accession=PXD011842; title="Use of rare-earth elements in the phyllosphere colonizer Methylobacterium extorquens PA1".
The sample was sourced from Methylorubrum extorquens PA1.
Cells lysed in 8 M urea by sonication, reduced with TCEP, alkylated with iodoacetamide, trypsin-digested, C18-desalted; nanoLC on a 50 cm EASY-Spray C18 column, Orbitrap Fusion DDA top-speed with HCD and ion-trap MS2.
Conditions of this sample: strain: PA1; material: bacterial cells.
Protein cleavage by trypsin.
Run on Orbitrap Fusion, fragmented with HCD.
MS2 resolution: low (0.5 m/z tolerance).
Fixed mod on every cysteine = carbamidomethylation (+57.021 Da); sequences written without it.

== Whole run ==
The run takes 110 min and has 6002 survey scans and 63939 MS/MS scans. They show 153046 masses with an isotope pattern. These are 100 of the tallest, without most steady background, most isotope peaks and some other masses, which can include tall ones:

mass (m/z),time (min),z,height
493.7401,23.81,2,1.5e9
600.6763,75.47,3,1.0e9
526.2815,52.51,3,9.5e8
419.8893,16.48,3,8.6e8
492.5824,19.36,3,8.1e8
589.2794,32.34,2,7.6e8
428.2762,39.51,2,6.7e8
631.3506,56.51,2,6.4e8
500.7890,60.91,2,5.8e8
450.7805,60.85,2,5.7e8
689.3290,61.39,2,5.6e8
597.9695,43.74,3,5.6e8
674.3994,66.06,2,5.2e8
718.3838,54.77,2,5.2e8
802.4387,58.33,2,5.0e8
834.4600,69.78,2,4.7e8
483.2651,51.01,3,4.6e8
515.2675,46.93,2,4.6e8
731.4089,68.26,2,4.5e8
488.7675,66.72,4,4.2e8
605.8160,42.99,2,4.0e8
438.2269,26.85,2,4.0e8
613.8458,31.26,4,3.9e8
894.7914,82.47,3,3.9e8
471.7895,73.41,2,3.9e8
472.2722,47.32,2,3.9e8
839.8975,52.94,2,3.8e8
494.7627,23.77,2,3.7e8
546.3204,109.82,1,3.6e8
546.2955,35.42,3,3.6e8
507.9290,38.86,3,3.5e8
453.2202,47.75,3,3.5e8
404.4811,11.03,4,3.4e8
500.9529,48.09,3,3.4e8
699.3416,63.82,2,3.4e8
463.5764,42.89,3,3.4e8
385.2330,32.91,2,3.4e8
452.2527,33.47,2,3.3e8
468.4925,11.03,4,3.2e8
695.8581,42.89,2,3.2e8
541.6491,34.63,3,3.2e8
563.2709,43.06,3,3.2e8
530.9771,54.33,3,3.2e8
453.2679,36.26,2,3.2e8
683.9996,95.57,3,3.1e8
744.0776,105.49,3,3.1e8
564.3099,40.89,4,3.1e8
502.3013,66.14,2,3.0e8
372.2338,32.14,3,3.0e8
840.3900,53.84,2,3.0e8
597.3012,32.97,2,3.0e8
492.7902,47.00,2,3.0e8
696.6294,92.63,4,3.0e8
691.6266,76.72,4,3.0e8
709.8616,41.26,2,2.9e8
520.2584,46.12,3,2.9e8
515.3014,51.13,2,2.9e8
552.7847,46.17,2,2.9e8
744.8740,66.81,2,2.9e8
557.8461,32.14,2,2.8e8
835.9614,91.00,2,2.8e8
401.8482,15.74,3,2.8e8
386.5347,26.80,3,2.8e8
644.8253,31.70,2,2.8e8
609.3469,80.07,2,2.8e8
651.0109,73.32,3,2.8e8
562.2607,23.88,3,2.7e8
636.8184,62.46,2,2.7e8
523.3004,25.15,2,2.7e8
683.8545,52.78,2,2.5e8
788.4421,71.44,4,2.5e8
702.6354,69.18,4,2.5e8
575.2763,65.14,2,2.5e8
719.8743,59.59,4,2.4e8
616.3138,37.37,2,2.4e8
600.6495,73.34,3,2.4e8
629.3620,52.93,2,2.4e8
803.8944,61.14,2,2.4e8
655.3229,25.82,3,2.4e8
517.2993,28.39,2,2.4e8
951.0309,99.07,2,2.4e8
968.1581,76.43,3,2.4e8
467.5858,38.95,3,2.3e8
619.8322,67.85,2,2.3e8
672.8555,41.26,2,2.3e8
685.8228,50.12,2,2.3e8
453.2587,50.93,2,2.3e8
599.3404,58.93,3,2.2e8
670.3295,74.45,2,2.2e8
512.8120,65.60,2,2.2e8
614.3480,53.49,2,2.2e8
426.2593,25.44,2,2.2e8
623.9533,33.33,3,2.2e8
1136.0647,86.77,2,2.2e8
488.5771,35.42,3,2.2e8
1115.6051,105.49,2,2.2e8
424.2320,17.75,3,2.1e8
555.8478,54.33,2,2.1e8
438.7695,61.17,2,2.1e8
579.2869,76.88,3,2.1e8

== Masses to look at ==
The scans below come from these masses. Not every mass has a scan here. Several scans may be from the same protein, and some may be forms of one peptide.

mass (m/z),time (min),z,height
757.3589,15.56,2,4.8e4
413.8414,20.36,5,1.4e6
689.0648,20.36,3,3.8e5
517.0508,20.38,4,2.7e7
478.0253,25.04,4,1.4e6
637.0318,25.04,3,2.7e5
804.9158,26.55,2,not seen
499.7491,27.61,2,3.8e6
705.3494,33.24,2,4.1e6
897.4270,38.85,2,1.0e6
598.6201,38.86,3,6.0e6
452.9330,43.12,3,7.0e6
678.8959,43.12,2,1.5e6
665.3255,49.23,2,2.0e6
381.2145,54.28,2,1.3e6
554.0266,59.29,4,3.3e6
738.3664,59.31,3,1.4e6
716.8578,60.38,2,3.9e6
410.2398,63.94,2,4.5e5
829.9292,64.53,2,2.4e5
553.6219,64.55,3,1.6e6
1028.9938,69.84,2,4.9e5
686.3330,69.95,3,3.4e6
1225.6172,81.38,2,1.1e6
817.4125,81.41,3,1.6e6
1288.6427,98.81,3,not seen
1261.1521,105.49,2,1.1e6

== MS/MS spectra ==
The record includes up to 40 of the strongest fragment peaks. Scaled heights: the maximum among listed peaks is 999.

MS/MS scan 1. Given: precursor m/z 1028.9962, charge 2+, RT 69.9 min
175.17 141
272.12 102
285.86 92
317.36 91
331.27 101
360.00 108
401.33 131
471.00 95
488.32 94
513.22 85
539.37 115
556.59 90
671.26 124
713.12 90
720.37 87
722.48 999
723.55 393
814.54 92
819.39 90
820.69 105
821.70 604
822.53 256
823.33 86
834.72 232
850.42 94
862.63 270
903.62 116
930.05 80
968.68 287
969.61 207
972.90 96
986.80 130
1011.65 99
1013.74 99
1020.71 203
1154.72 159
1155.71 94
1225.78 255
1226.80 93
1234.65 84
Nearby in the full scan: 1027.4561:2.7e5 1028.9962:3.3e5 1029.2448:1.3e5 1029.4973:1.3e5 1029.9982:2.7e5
Likeliest peptide: ASGTTADDLAWFVPHQANR
Conf.: 0.99
Marked peaks: y1 = 175.17; b4 = 317.36; y4 = 488.32; y6 = 722.48; y6 isotope = 723.55; b9-H2O = 814.54; y14^2+ = 820.69; y7 = 821.70; y7 isotope = 822.53; b10 = 903.62; y8 = 968.68; y8 isotope = 969.61; y9 = 1154.72; y9 isotope = 1155.71; y10 = 1225.78; y10 isotope = 1226.80

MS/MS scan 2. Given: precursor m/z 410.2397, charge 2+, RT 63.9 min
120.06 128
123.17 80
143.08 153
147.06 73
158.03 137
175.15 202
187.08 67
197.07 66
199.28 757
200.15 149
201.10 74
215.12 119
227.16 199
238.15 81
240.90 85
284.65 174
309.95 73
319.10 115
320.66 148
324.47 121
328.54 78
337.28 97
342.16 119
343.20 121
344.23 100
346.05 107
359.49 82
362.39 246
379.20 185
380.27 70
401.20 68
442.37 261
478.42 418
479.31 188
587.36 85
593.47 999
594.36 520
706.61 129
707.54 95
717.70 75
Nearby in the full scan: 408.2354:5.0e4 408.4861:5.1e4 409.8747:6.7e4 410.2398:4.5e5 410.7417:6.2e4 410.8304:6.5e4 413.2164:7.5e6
Likeliest peptide: LLDVFGR
Conf.: 0.95
Marked peaks: F immonium = 120.06; y1-NH3 = 158.03; y1 = 175.15; a2 = 199.28; y2-NH3 = 215.12; b2 = 227.16; b3 = 342.16; y3 = 379.20; parent-H2O^2+ = 401.20; y4 = 478.42; y5 = 593.47; y5 isotope = 594.36; y6 = 706.61

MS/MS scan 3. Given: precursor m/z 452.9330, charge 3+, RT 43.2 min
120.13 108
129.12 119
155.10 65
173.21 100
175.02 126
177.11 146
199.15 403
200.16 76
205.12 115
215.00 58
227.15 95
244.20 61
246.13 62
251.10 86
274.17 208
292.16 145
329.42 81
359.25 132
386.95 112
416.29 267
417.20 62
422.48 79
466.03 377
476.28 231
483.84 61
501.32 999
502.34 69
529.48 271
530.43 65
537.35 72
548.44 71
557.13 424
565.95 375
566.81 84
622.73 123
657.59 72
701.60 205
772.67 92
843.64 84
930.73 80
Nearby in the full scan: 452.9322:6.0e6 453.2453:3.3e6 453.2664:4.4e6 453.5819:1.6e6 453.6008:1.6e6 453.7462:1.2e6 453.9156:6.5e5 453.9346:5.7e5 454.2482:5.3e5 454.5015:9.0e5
Likeliest peptide: IIEASADKLGIAR
Conf.: 0.99
Marked peaks: y1 = 175.02; a2 = 199.15; b2 = 227.15; y2 = 246.13; y6^2+ = 329.42; y3 = 359.25; y7^2+ = 386.95; y4 = 416.29; y4 isotope = 417.20; y8^2+ = 422.48; y9^2+ = 466.03; y10^2+ = 501.32; y5 = 529.48; y5 isotope = 530.43; y11^2+ = 565.95; y12^2+ = 622.73; y6 = 657.59; y7 = 772.67; y8 = 843.64; y9 = 930.73

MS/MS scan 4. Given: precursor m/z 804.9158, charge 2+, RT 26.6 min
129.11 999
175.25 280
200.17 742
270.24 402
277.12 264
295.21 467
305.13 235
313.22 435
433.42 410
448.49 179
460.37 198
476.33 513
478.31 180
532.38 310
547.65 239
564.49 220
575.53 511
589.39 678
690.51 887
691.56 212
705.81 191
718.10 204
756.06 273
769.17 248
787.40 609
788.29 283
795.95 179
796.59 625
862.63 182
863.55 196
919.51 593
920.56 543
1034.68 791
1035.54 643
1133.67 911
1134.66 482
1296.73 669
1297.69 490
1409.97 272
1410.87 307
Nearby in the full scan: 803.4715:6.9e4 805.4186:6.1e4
Likeliest peptide: AKLYVDGGPGSTGTTGK
Conf.: 0.99
Marked peaks: y1-H2O = 129.11; b2 = 200.17; b3-H2O = 295.21; y3 = 305.13; b3 = 313.22; a4 = 448.49; y11^2+ = 460.37; b4 = 476.33; a5 = 547.65; y6 = 564.49; b5 = 575.53; b6 = 690.51; b6 isotope = 691.56; y15^2+ = 705.81; parent-H2O^2+ = 795.95; y10 = 862.63; y11 = 919.51; y12 = 1034.68; y12 isotope = 1035.54; y13 = 1133.67; y13 isotope = 1134.66; y14 = 1296.73; y14 isotope = 1297.69; y15 = 1409.97

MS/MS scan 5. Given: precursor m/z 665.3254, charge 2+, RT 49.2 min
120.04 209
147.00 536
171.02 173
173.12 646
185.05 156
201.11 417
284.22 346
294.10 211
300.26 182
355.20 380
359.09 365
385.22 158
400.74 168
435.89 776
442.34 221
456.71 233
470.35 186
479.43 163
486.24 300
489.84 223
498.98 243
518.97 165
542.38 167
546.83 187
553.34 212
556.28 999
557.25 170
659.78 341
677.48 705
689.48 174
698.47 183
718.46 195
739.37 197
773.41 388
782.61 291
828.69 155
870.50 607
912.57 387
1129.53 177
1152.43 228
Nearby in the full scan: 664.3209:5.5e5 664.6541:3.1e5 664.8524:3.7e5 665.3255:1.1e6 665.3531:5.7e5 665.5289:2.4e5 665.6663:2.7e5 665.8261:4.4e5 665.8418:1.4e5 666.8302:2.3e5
Likeliest peptide: SLTASPPEGWER
Conf.: 0.99
Marked peaks: a2 = 173.12; b2 = 201.11; b3-H2O = 284.22; b4-H2O = 355.20; y7^2+ = 435.89; b5-H2O = 442.34; y8-H2O^2+ = 470.35; y8^2+ = 479.43; y6 = 773.41; y7 = 870.50; y10 = 1129.53

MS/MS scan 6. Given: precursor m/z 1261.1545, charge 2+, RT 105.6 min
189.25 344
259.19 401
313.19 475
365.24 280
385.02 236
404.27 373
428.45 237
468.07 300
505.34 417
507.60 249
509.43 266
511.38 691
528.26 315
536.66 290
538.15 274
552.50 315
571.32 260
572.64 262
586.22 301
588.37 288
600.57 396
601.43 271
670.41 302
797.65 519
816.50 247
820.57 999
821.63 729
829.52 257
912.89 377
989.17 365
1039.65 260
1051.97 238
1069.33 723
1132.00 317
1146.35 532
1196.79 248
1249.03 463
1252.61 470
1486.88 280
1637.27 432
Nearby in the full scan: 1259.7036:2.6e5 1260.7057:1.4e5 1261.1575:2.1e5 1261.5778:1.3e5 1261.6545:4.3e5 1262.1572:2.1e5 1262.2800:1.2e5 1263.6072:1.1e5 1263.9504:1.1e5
Likeliest peptide: AAGLVDTLSGPGPFTVFAPTDAAFAK
Conf.: 0.60
Marked peaks: b4 = 313.19; y3 = 365.24; y5 = 507.60; b6-H2O = 509.43; y8 = 820.57; b12 = 1039.65; parent-H2O^2+ = 1252.61; y16 = 1637.27

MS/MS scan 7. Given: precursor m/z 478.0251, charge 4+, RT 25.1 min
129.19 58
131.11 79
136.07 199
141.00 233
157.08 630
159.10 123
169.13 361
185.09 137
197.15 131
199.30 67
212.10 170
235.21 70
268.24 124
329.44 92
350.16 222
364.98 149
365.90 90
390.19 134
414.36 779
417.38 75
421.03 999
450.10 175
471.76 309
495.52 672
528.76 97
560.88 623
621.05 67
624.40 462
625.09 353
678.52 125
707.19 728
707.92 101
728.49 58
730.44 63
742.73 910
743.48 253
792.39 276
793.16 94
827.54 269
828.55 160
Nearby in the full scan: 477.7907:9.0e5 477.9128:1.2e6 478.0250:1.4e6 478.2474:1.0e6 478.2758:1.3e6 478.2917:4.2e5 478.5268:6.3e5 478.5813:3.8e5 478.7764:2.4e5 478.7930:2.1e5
Likeliest peptide: GTAPVAPQRPTPPARPAPK
Conf.: 0.90
Marked peaks: y1-H2O = 129.19; a2 = 131.11; b2-H2O = 141.00; b2 = 159.10; b3-H2O = 212.10; y8^2+ = 417.38; y13^3+ = 471.76; y14^3+ = 495.52; y16^3+ = 560.88; y13^2+ = 707.19; y14^2+ = 742.73; y15^2+ = 792.39

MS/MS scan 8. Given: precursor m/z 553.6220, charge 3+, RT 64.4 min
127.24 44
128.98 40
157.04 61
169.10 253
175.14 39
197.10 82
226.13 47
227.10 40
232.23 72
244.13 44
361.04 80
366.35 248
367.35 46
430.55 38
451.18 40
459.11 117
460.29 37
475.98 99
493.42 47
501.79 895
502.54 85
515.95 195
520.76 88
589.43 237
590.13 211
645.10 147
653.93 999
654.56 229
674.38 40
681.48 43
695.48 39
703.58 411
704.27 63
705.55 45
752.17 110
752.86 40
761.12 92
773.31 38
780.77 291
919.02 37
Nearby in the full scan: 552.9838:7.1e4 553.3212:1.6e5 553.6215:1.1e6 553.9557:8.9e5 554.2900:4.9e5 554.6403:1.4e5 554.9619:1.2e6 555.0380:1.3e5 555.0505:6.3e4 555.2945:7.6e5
Likeliest peptide: VGPVEFLGEVRDEGR
Conf.: 0.99
Marked peaks: a2 = 128.98; y1 = 175.14; a3 = 226.13; y2 = 232.23; y3 = 361.04; y6^2+ = 366.35; y8^2+ or y4-NH3 = 459.11; y4 = 475.98; y13^3+ = 501.79; y9^2+ = 515.95; y14^3+ = 520.76; y10^2+ = 589.43; y11-H2O^2+ or y11-NH3^2+ = 645.10; y11^2+ = 653.93; y12^2+ = 703.58; y13^2+ = 752.17; y14^2+ = 780.77

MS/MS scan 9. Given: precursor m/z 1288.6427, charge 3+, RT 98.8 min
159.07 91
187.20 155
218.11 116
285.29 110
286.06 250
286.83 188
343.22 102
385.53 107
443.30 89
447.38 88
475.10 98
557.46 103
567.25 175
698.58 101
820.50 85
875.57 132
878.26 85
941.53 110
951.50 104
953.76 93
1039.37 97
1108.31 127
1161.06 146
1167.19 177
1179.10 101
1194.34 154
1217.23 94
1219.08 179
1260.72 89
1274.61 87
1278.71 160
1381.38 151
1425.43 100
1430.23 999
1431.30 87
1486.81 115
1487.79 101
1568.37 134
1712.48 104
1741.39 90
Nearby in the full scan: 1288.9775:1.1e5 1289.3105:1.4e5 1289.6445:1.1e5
Likeliest peptide: SVVVGCGAYLPETVVTNTDLAERGIETSDEWIVQR
Conf.: 0.60
Marked peaks: W immonium = 159.07; b2 = 187.20; y2-H2O = 285.29; b9^2+ = 447.38; b9-H2O = 875.57; y23^3+ = 878.26; y16^2+ = 951.50; y25^3+ = 953.76; y31^3+ = 1161.06; y20^2+ = 1167.19; y24^2+ = 1381.38

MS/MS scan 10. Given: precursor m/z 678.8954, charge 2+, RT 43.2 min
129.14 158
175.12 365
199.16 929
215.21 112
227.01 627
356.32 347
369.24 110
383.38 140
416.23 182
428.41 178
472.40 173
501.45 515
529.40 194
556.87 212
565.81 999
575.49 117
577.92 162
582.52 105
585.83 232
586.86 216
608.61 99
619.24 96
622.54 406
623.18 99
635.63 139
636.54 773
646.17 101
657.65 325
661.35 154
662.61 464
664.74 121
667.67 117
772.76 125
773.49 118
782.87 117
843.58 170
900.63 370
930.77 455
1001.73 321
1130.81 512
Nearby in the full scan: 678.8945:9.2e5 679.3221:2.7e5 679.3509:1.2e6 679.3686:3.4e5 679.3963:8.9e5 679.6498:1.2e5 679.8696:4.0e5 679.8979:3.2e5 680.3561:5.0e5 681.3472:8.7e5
Same neutral mass as scan 3, in a different charge state and at about the same time. The peaks in common include scan 3's y5, y6, y7, y8, y9, y10^2+, y11^2+ and y12^2+.
Likeliest peptide: IIEASADKLGIAR
Conf.: 0.99
Marked peaks: y1 = 175.12; a2 = 199.16; b2 = 227.01; b3 = 356.32; y4 = 416.23; y10^2+ = 501.45; y5 = 529.40; y11^2+ = 565.81; y12^2+ = 622.54; y6 = 657.65; y7 = 772.76; y8 = 843.58; y9 = 930.77; y10 = 1001.73; y11 = 1130.81

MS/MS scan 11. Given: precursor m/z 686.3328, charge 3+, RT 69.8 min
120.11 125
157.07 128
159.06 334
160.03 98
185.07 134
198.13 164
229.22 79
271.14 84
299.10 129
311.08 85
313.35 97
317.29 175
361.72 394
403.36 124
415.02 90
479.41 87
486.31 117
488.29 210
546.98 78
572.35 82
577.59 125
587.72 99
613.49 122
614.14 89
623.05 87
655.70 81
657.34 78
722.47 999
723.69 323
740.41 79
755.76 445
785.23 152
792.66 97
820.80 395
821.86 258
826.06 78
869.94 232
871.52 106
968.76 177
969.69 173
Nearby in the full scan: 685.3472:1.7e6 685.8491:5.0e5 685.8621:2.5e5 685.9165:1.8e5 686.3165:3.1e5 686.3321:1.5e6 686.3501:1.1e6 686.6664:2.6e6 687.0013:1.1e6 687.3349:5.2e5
Same neutral mass as scan 1, in a different charge state and at about the same time. The peaks in common include scan 1's b4, y4, y6, y8 and y14^2+.
Likeliest peptide: ASGTTADDLAWFVPHQANR
Conf.: 0.99
Marked peaks: F immonium = 120.11; b3-H2O = 198.13; b4-H2O = 299.10; y5^2+ = 313.35; b4 = 317.29; y6^2+ = 361.72; y4 = 488.29; y10^2+ = 613.49; y6 = 722.47; y13^2+ = 785.23; y14^2+ = 820.80; y8 = 968.76

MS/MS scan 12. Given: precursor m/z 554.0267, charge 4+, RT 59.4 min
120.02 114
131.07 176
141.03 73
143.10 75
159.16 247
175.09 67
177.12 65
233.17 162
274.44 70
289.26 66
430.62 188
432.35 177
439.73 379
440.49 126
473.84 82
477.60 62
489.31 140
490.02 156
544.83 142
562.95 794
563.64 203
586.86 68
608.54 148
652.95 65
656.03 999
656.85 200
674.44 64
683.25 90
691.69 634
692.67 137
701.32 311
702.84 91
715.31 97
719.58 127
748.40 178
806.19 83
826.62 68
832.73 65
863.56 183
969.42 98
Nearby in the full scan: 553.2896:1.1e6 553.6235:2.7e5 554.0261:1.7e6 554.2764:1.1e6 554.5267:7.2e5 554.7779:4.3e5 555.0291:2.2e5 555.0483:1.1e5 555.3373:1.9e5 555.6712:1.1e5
Likeliest peptide: ASGTTADDLAWFVPHQANRR
Conf.: 0.90
Marked peaks: F immonium = 120.02; a2 = 131.07; b2-H2O = 141.03; y1 = 175.09; a4 = 289.26; y7^2+ = 439.73; b6 = 489.31; y9^2+ = 562.95; y10^2+ = 656.03; y11^2+ = 691.69; b8-H2O = 701.32; b8 = 719.58; y12^2+ = 748.40

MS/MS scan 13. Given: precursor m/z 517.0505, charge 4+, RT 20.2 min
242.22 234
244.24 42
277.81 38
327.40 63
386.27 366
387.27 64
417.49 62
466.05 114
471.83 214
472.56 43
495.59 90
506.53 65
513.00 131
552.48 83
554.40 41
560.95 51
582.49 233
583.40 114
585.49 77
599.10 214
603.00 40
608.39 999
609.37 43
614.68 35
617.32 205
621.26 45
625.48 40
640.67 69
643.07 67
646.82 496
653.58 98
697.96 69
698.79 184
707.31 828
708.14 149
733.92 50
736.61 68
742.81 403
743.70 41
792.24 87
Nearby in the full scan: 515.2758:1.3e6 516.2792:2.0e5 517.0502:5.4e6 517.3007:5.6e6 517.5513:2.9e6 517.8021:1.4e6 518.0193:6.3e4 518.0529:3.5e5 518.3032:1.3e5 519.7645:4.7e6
Compared with scan 7, the neutral mass is about 156.10 Da heavier. Recurring here: that scan's y8^2+, y13^2+, y13^3+, y14^2+, y14^3+ and y15^2+.
Likeliest peptide: RGTAPVAPQRPTPPARPAPK
Conf.: 0.90
Marked peaks: b5^2+ = 242.22; y2 = 244.24; b7^2+ = 327.40; b4 = 386.27; b4 isotope = 387.27; y8^2+ = 417.49; y13^3+ = 471.83; y14^3+ = 495.59; parent-H2O^4+ = 513.00; b16^3+ = 552.48; b6 = 582.49; b6 isotope = 583.40; b12^2+ = 617.32; b7 = 653.58; y13^2+ = 707.31; y7 = 736.61; y14^2+ = 742.81; y15^2+ = 792.24

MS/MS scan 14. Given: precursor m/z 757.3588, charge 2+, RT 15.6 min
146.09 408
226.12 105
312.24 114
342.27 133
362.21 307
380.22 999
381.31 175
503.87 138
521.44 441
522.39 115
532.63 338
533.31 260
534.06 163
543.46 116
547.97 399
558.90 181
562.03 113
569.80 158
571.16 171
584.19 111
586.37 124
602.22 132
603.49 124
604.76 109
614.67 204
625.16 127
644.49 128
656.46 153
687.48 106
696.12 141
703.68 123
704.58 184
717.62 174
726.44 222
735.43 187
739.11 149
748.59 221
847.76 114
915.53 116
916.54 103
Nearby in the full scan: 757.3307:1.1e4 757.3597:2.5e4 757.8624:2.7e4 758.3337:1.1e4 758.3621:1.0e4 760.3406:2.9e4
Likeliest peptide: no reliable match

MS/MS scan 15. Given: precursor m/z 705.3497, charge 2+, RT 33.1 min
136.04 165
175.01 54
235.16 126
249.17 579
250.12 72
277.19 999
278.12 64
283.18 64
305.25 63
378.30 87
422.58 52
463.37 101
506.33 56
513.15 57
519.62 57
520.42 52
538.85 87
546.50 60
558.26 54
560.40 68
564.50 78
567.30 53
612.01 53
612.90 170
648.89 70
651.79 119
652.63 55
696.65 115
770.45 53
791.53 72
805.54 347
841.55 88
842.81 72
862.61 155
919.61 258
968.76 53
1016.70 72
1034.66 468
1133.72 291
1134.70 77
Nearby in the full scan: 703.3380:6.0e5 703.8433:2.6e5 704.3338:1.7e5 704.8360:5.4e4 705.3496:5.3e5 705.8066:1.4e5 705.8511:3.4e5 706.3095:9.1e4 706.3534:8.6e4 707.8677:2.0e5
Relative to scan 4, this peptide measures about 199.13 Da lighter. Shared peaks include that scan's y3, y6, y10, y11, y12 and y13. Shifted by that mass: that scan's b4 to 277.19 (b2 here).
Likeliest peptide: LYVDGGPGSTGTTGK
Conf.: 0.99
Marked peaks: Y immonium = 136.04; a2 = 249.17; b2 = 277.19; y3 = 305.25; y5 = 463.37; y6-H2O = 546.50; y6 = 564.50; y14^2+ = 648.89; parent-H2O^2+ = 696.65; y9 = 805.54; y10 = 862.61; y11 = 919.61; y12-H2O = 1016.70; y12 = 1034.66; y13 = 1133.72; y13 isotope = 1134.70

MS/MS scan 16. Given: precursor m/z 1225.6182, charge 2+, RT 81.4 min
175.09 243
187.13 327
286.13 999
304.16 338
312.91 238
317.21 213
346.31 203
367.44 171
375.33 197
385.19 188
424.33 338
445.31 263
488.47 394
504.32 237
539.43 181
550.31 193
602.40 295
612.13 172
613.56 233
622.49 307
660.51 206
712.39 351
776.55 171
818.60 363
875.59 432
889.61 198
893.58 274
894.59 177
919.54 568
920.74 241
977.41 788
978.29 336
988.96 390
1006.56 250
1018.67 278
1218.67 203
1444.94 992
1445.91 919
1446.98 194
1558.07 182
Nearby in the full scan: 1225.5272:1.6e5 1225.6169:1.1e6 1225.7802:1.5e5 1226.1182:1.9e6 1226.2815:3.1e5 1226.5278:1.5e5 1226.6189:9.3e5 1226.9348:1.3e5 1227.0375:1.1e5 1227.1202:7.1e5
Likeliest peptide: SVVVGCGAYLPETVVTNTDLAER
Conf.: 0.99
Marked peaks: y1 = 175.09; b2 = 187.13; b3 = 286.13; y2 = 304.16; b4-H2O = 367.44; y3 = 375.33; b4 = 385.19; b5-H2O = 424.33; y4 = 488.47; b6 = 602.40; b8-H2O = 712.39; y7 = 818.60; b9-H2O = 875.59; b9 = 893.58; b9 isotope = 894.59; y8 = 919.54; b10 = 1006.56; y9 = 1018.67; y11 = 1218.67; y13 = 1444.94; y13 isotope = 1445.91; y14 = 1558.07

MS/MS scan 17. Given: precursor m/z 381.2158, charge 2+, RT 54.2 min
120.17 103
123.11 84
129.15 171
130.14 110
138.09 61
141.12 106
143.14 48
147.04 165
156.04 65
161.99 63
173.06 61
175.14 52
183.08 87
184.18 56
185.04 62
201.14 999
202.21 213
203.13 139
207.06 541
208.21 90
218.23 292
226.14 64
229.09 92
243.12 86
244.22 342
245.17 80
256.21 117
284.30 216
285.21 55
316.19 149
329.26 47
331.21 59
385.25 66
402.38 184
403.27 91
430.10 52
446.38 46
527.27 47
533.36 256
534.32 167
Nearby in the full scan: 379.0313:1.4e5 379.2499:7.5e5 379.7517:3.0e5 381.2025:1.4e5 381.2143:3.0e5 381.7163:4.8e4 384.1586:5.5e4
Likeliest peptide: DLMALAK
Conf.: 0.99
Marked peaks: y1-H2O = 129.15; y1 = 147.04; a2 = 201.14; y2 = 218.23; b2 = 229.09; y3 = 331.21; y4-NH3 = 385.25; y4 = 402.38; y5 = 533.36

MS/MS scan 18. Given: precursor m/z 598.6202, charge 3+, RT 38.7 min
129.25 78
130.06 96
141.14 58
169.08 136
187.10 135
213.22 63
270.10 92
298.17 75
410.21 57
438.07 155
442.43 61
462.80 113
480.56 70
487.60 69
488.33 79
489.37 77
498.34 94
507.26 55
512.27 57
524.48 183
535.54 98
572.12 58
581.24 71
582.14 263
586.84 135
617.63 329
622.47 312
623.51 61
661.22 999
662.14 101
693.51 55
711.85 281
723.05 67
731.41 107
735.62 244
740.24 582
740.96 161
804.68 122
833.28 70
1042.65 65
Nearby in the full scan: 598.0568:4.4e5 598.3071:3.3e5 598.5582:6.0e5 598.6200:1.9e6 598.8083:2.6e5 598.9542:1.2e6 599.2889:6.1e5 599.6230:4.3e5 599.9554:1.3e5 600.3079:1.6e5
Likeliest peptide: EGEGTSADRGVLSSCLR
Conf.: 0.99
Marked peaks: b2-H2O = 169.08; b2 = 187.10; b3-H2O = 298.17; y9^2+ = 524.48; y4 = 535.54; y10^2+ = 582.14; b12^2+ = 586.84; y11^2+ = 617.63; y5 = 622.47; y5 isotope = 623.51; y12^2+ = 661.22; y13^2+ = 711.85; y6 = 735.62; y14^2+ = 740.24; y15^2+ = 804.68; y16^2+ = 833.28; b11-NH3 = 1042.65

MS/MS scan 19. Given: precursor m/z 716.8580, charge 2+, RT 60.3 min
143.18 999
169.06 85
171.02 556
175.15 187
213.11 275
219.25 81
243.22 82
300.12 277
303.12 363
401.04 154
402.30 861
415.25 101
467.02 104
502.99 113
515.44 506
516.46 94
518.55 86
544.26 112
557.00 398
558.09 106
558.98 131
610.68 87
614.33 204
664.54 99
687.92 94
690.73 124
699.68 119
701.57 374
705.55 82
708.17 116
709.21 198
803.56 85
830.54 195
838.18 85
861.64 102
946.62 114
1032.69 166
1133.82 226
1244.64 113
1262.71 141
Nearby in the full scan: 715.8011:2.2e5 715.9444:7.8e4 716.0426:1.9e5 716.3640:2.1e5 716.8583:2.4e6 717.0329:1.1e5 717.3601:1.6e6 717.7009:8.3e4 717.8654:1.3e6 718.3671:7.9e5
Likeliest peptide: GIETSDEWIVQR
Conf.: 0.99
Marked peaks: a2 = 143.18; b2 = 171.02; y1 = 175.15; b3 = 300.12; y2 = 303.12; b4 = 401.04; y3 = 402.30; y4 = 515.44; y4 isotope = 516.46; y5 = 701.57; parent-H2O^2+ = 708.17; y6 = 830.54; y8 = 1032.69; y9 = 1133.82; y10-H2O = 1244.64; y10 = 1262.71

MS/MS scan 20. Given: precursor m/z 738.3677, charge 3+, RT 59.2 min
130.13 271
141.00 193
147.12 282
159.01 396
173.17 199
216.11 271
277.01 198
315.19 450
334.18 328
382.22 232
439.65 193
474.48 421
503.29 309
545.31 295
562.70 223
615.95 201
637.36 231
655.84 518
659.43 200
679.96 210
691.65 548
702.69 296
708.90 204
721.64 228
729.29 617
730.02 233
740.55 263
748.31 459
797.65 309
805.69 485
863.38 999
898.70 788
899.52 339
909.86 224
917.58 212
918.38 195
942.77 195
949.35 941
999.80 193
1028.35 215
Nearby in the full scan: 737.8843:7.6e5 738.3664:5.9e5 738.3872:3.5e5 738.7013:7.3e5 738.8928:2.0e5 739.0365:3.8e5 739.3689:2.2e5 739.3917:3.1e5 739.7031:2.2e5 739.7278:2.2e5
Same neutral mass as scan 12, in a different charge state and at about the same time. The peaks in common include scan 12's y7^2+, y10^2+, y11^2+ and y12^2+.
Likeliest peptide: ASGTTADDLAWFVPHQANRR
Conf.: 0.99
Marked peaks: b2-H2O = 141.00; b3 = 216.11; y7^2+ = 439.65; b11^2+ = 545.31; y10^2+ = 655.84; b13-H2O^2+ = 659.43; y11^2+ = 691.65; y12^2+ = 748.31; y13^2+ = 805.69; y14^2+ = 863.38; y15^2+ = 898.70; y16^2+ = 949.35; y17^2+ = 999.80; y18^2+ = 1028.35

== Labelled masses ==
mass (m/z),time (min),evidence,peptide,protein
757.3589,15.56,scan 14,unlabelled,-
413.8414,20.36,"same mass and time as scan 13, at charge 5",RGTAPVAPQRPTPPARPAPK,secE
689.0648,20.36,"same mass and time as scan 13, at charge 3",RGTAPVAPQRPTPPARPAPK,secE
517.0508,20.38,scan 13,RGTAPVAPQRPTPPARPAPK,secE
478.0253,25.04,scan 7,GTAPVAPQRPTPPARPAPK,secE
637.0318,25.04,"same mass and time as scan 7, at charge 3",GTAPVAPQRPTPPARPAPK,secE
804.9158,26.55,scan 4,AKLYVDGGPGSTGTTGK,fabH
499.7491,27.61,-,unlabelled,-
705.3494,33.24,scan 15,LYVDGGPGSTGTTGK,fabH
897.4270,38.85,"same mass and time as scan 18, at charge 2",EGEGTSADRGVLSSCLR,fabH
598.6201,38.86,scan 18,EGEGTSADRGVLSSCLR,fabH
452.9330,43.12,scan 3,IIEASADKLGIAR,fabH
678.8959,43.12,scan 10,IIEASADKLGIAR,fabH
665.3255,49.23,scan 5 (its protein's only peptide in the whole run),SLTASPPEGWER,Phosphohydrolase (A0A1S1P9X5) (rests on one peptide)
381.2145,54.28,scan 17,DLMALAK,Fasciclin domain-containing protein (A0AAX3WFJ7)
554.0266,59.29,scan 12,ASGTTADDLAWFVPHQANRR,fabH
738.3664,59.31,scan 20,ASGTTADDLAWFVPHQANRR,fabH
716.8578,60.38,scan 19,GIETSDEWIVQR,fabH
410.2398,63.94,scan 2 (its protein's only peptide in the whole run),LLDVFGR,egtD (rests on one peptide)
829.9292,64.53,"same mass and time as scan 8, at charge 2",VGPVEFLGEVRDEGR,secE
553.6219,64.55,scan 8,VGPVEFLGEVRDEGR,secE
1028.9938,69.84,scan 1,ASGTTADDLAWFVPHQANR,fabH
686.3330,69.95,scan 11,ASGTTADDLAWFVPHQANR,fabH
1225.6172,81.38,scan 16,SVVVGCGAYLPETVVTNTDLAER,fabH
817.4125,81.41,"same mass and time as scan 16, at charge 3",SVVVGCGAYLPETVVTNTDLAER,fabH
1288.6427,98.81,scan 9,SVVVGCGAYLPETVVTNTDLAERGIETSDEWIVQR (uncertain),"fabH, if the peptide is right"
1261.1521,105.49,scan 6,AAGLVDTLSGPGPFTVFAPTDAAFAK (uncertain),"Fasciclin domain-containing protein (A0AAX3WFJ7), if the peptide is right"

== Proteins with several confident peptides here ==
- Scans 1, 3, 4, 10, 11, 12, 15, 16, 18, 19 and 20: 8 peptides of Beta-ketoacyl-[acyl-carrier-protein] synthase III (fabH, A0A1S1P7V4, Methylorubrum extorquens). These scans cover residues 6-40, 174-190, 197-213 and 239-271 of its 326 residues. Scan 9 may belong here too.
- Scans 7, 8 and 13: 3 peptides of Protein translocase subunit SecE (secE, B7KN24, Methylorubrum extorquens). These scans cover residues 44-63 and 65-79 of its 126 residues.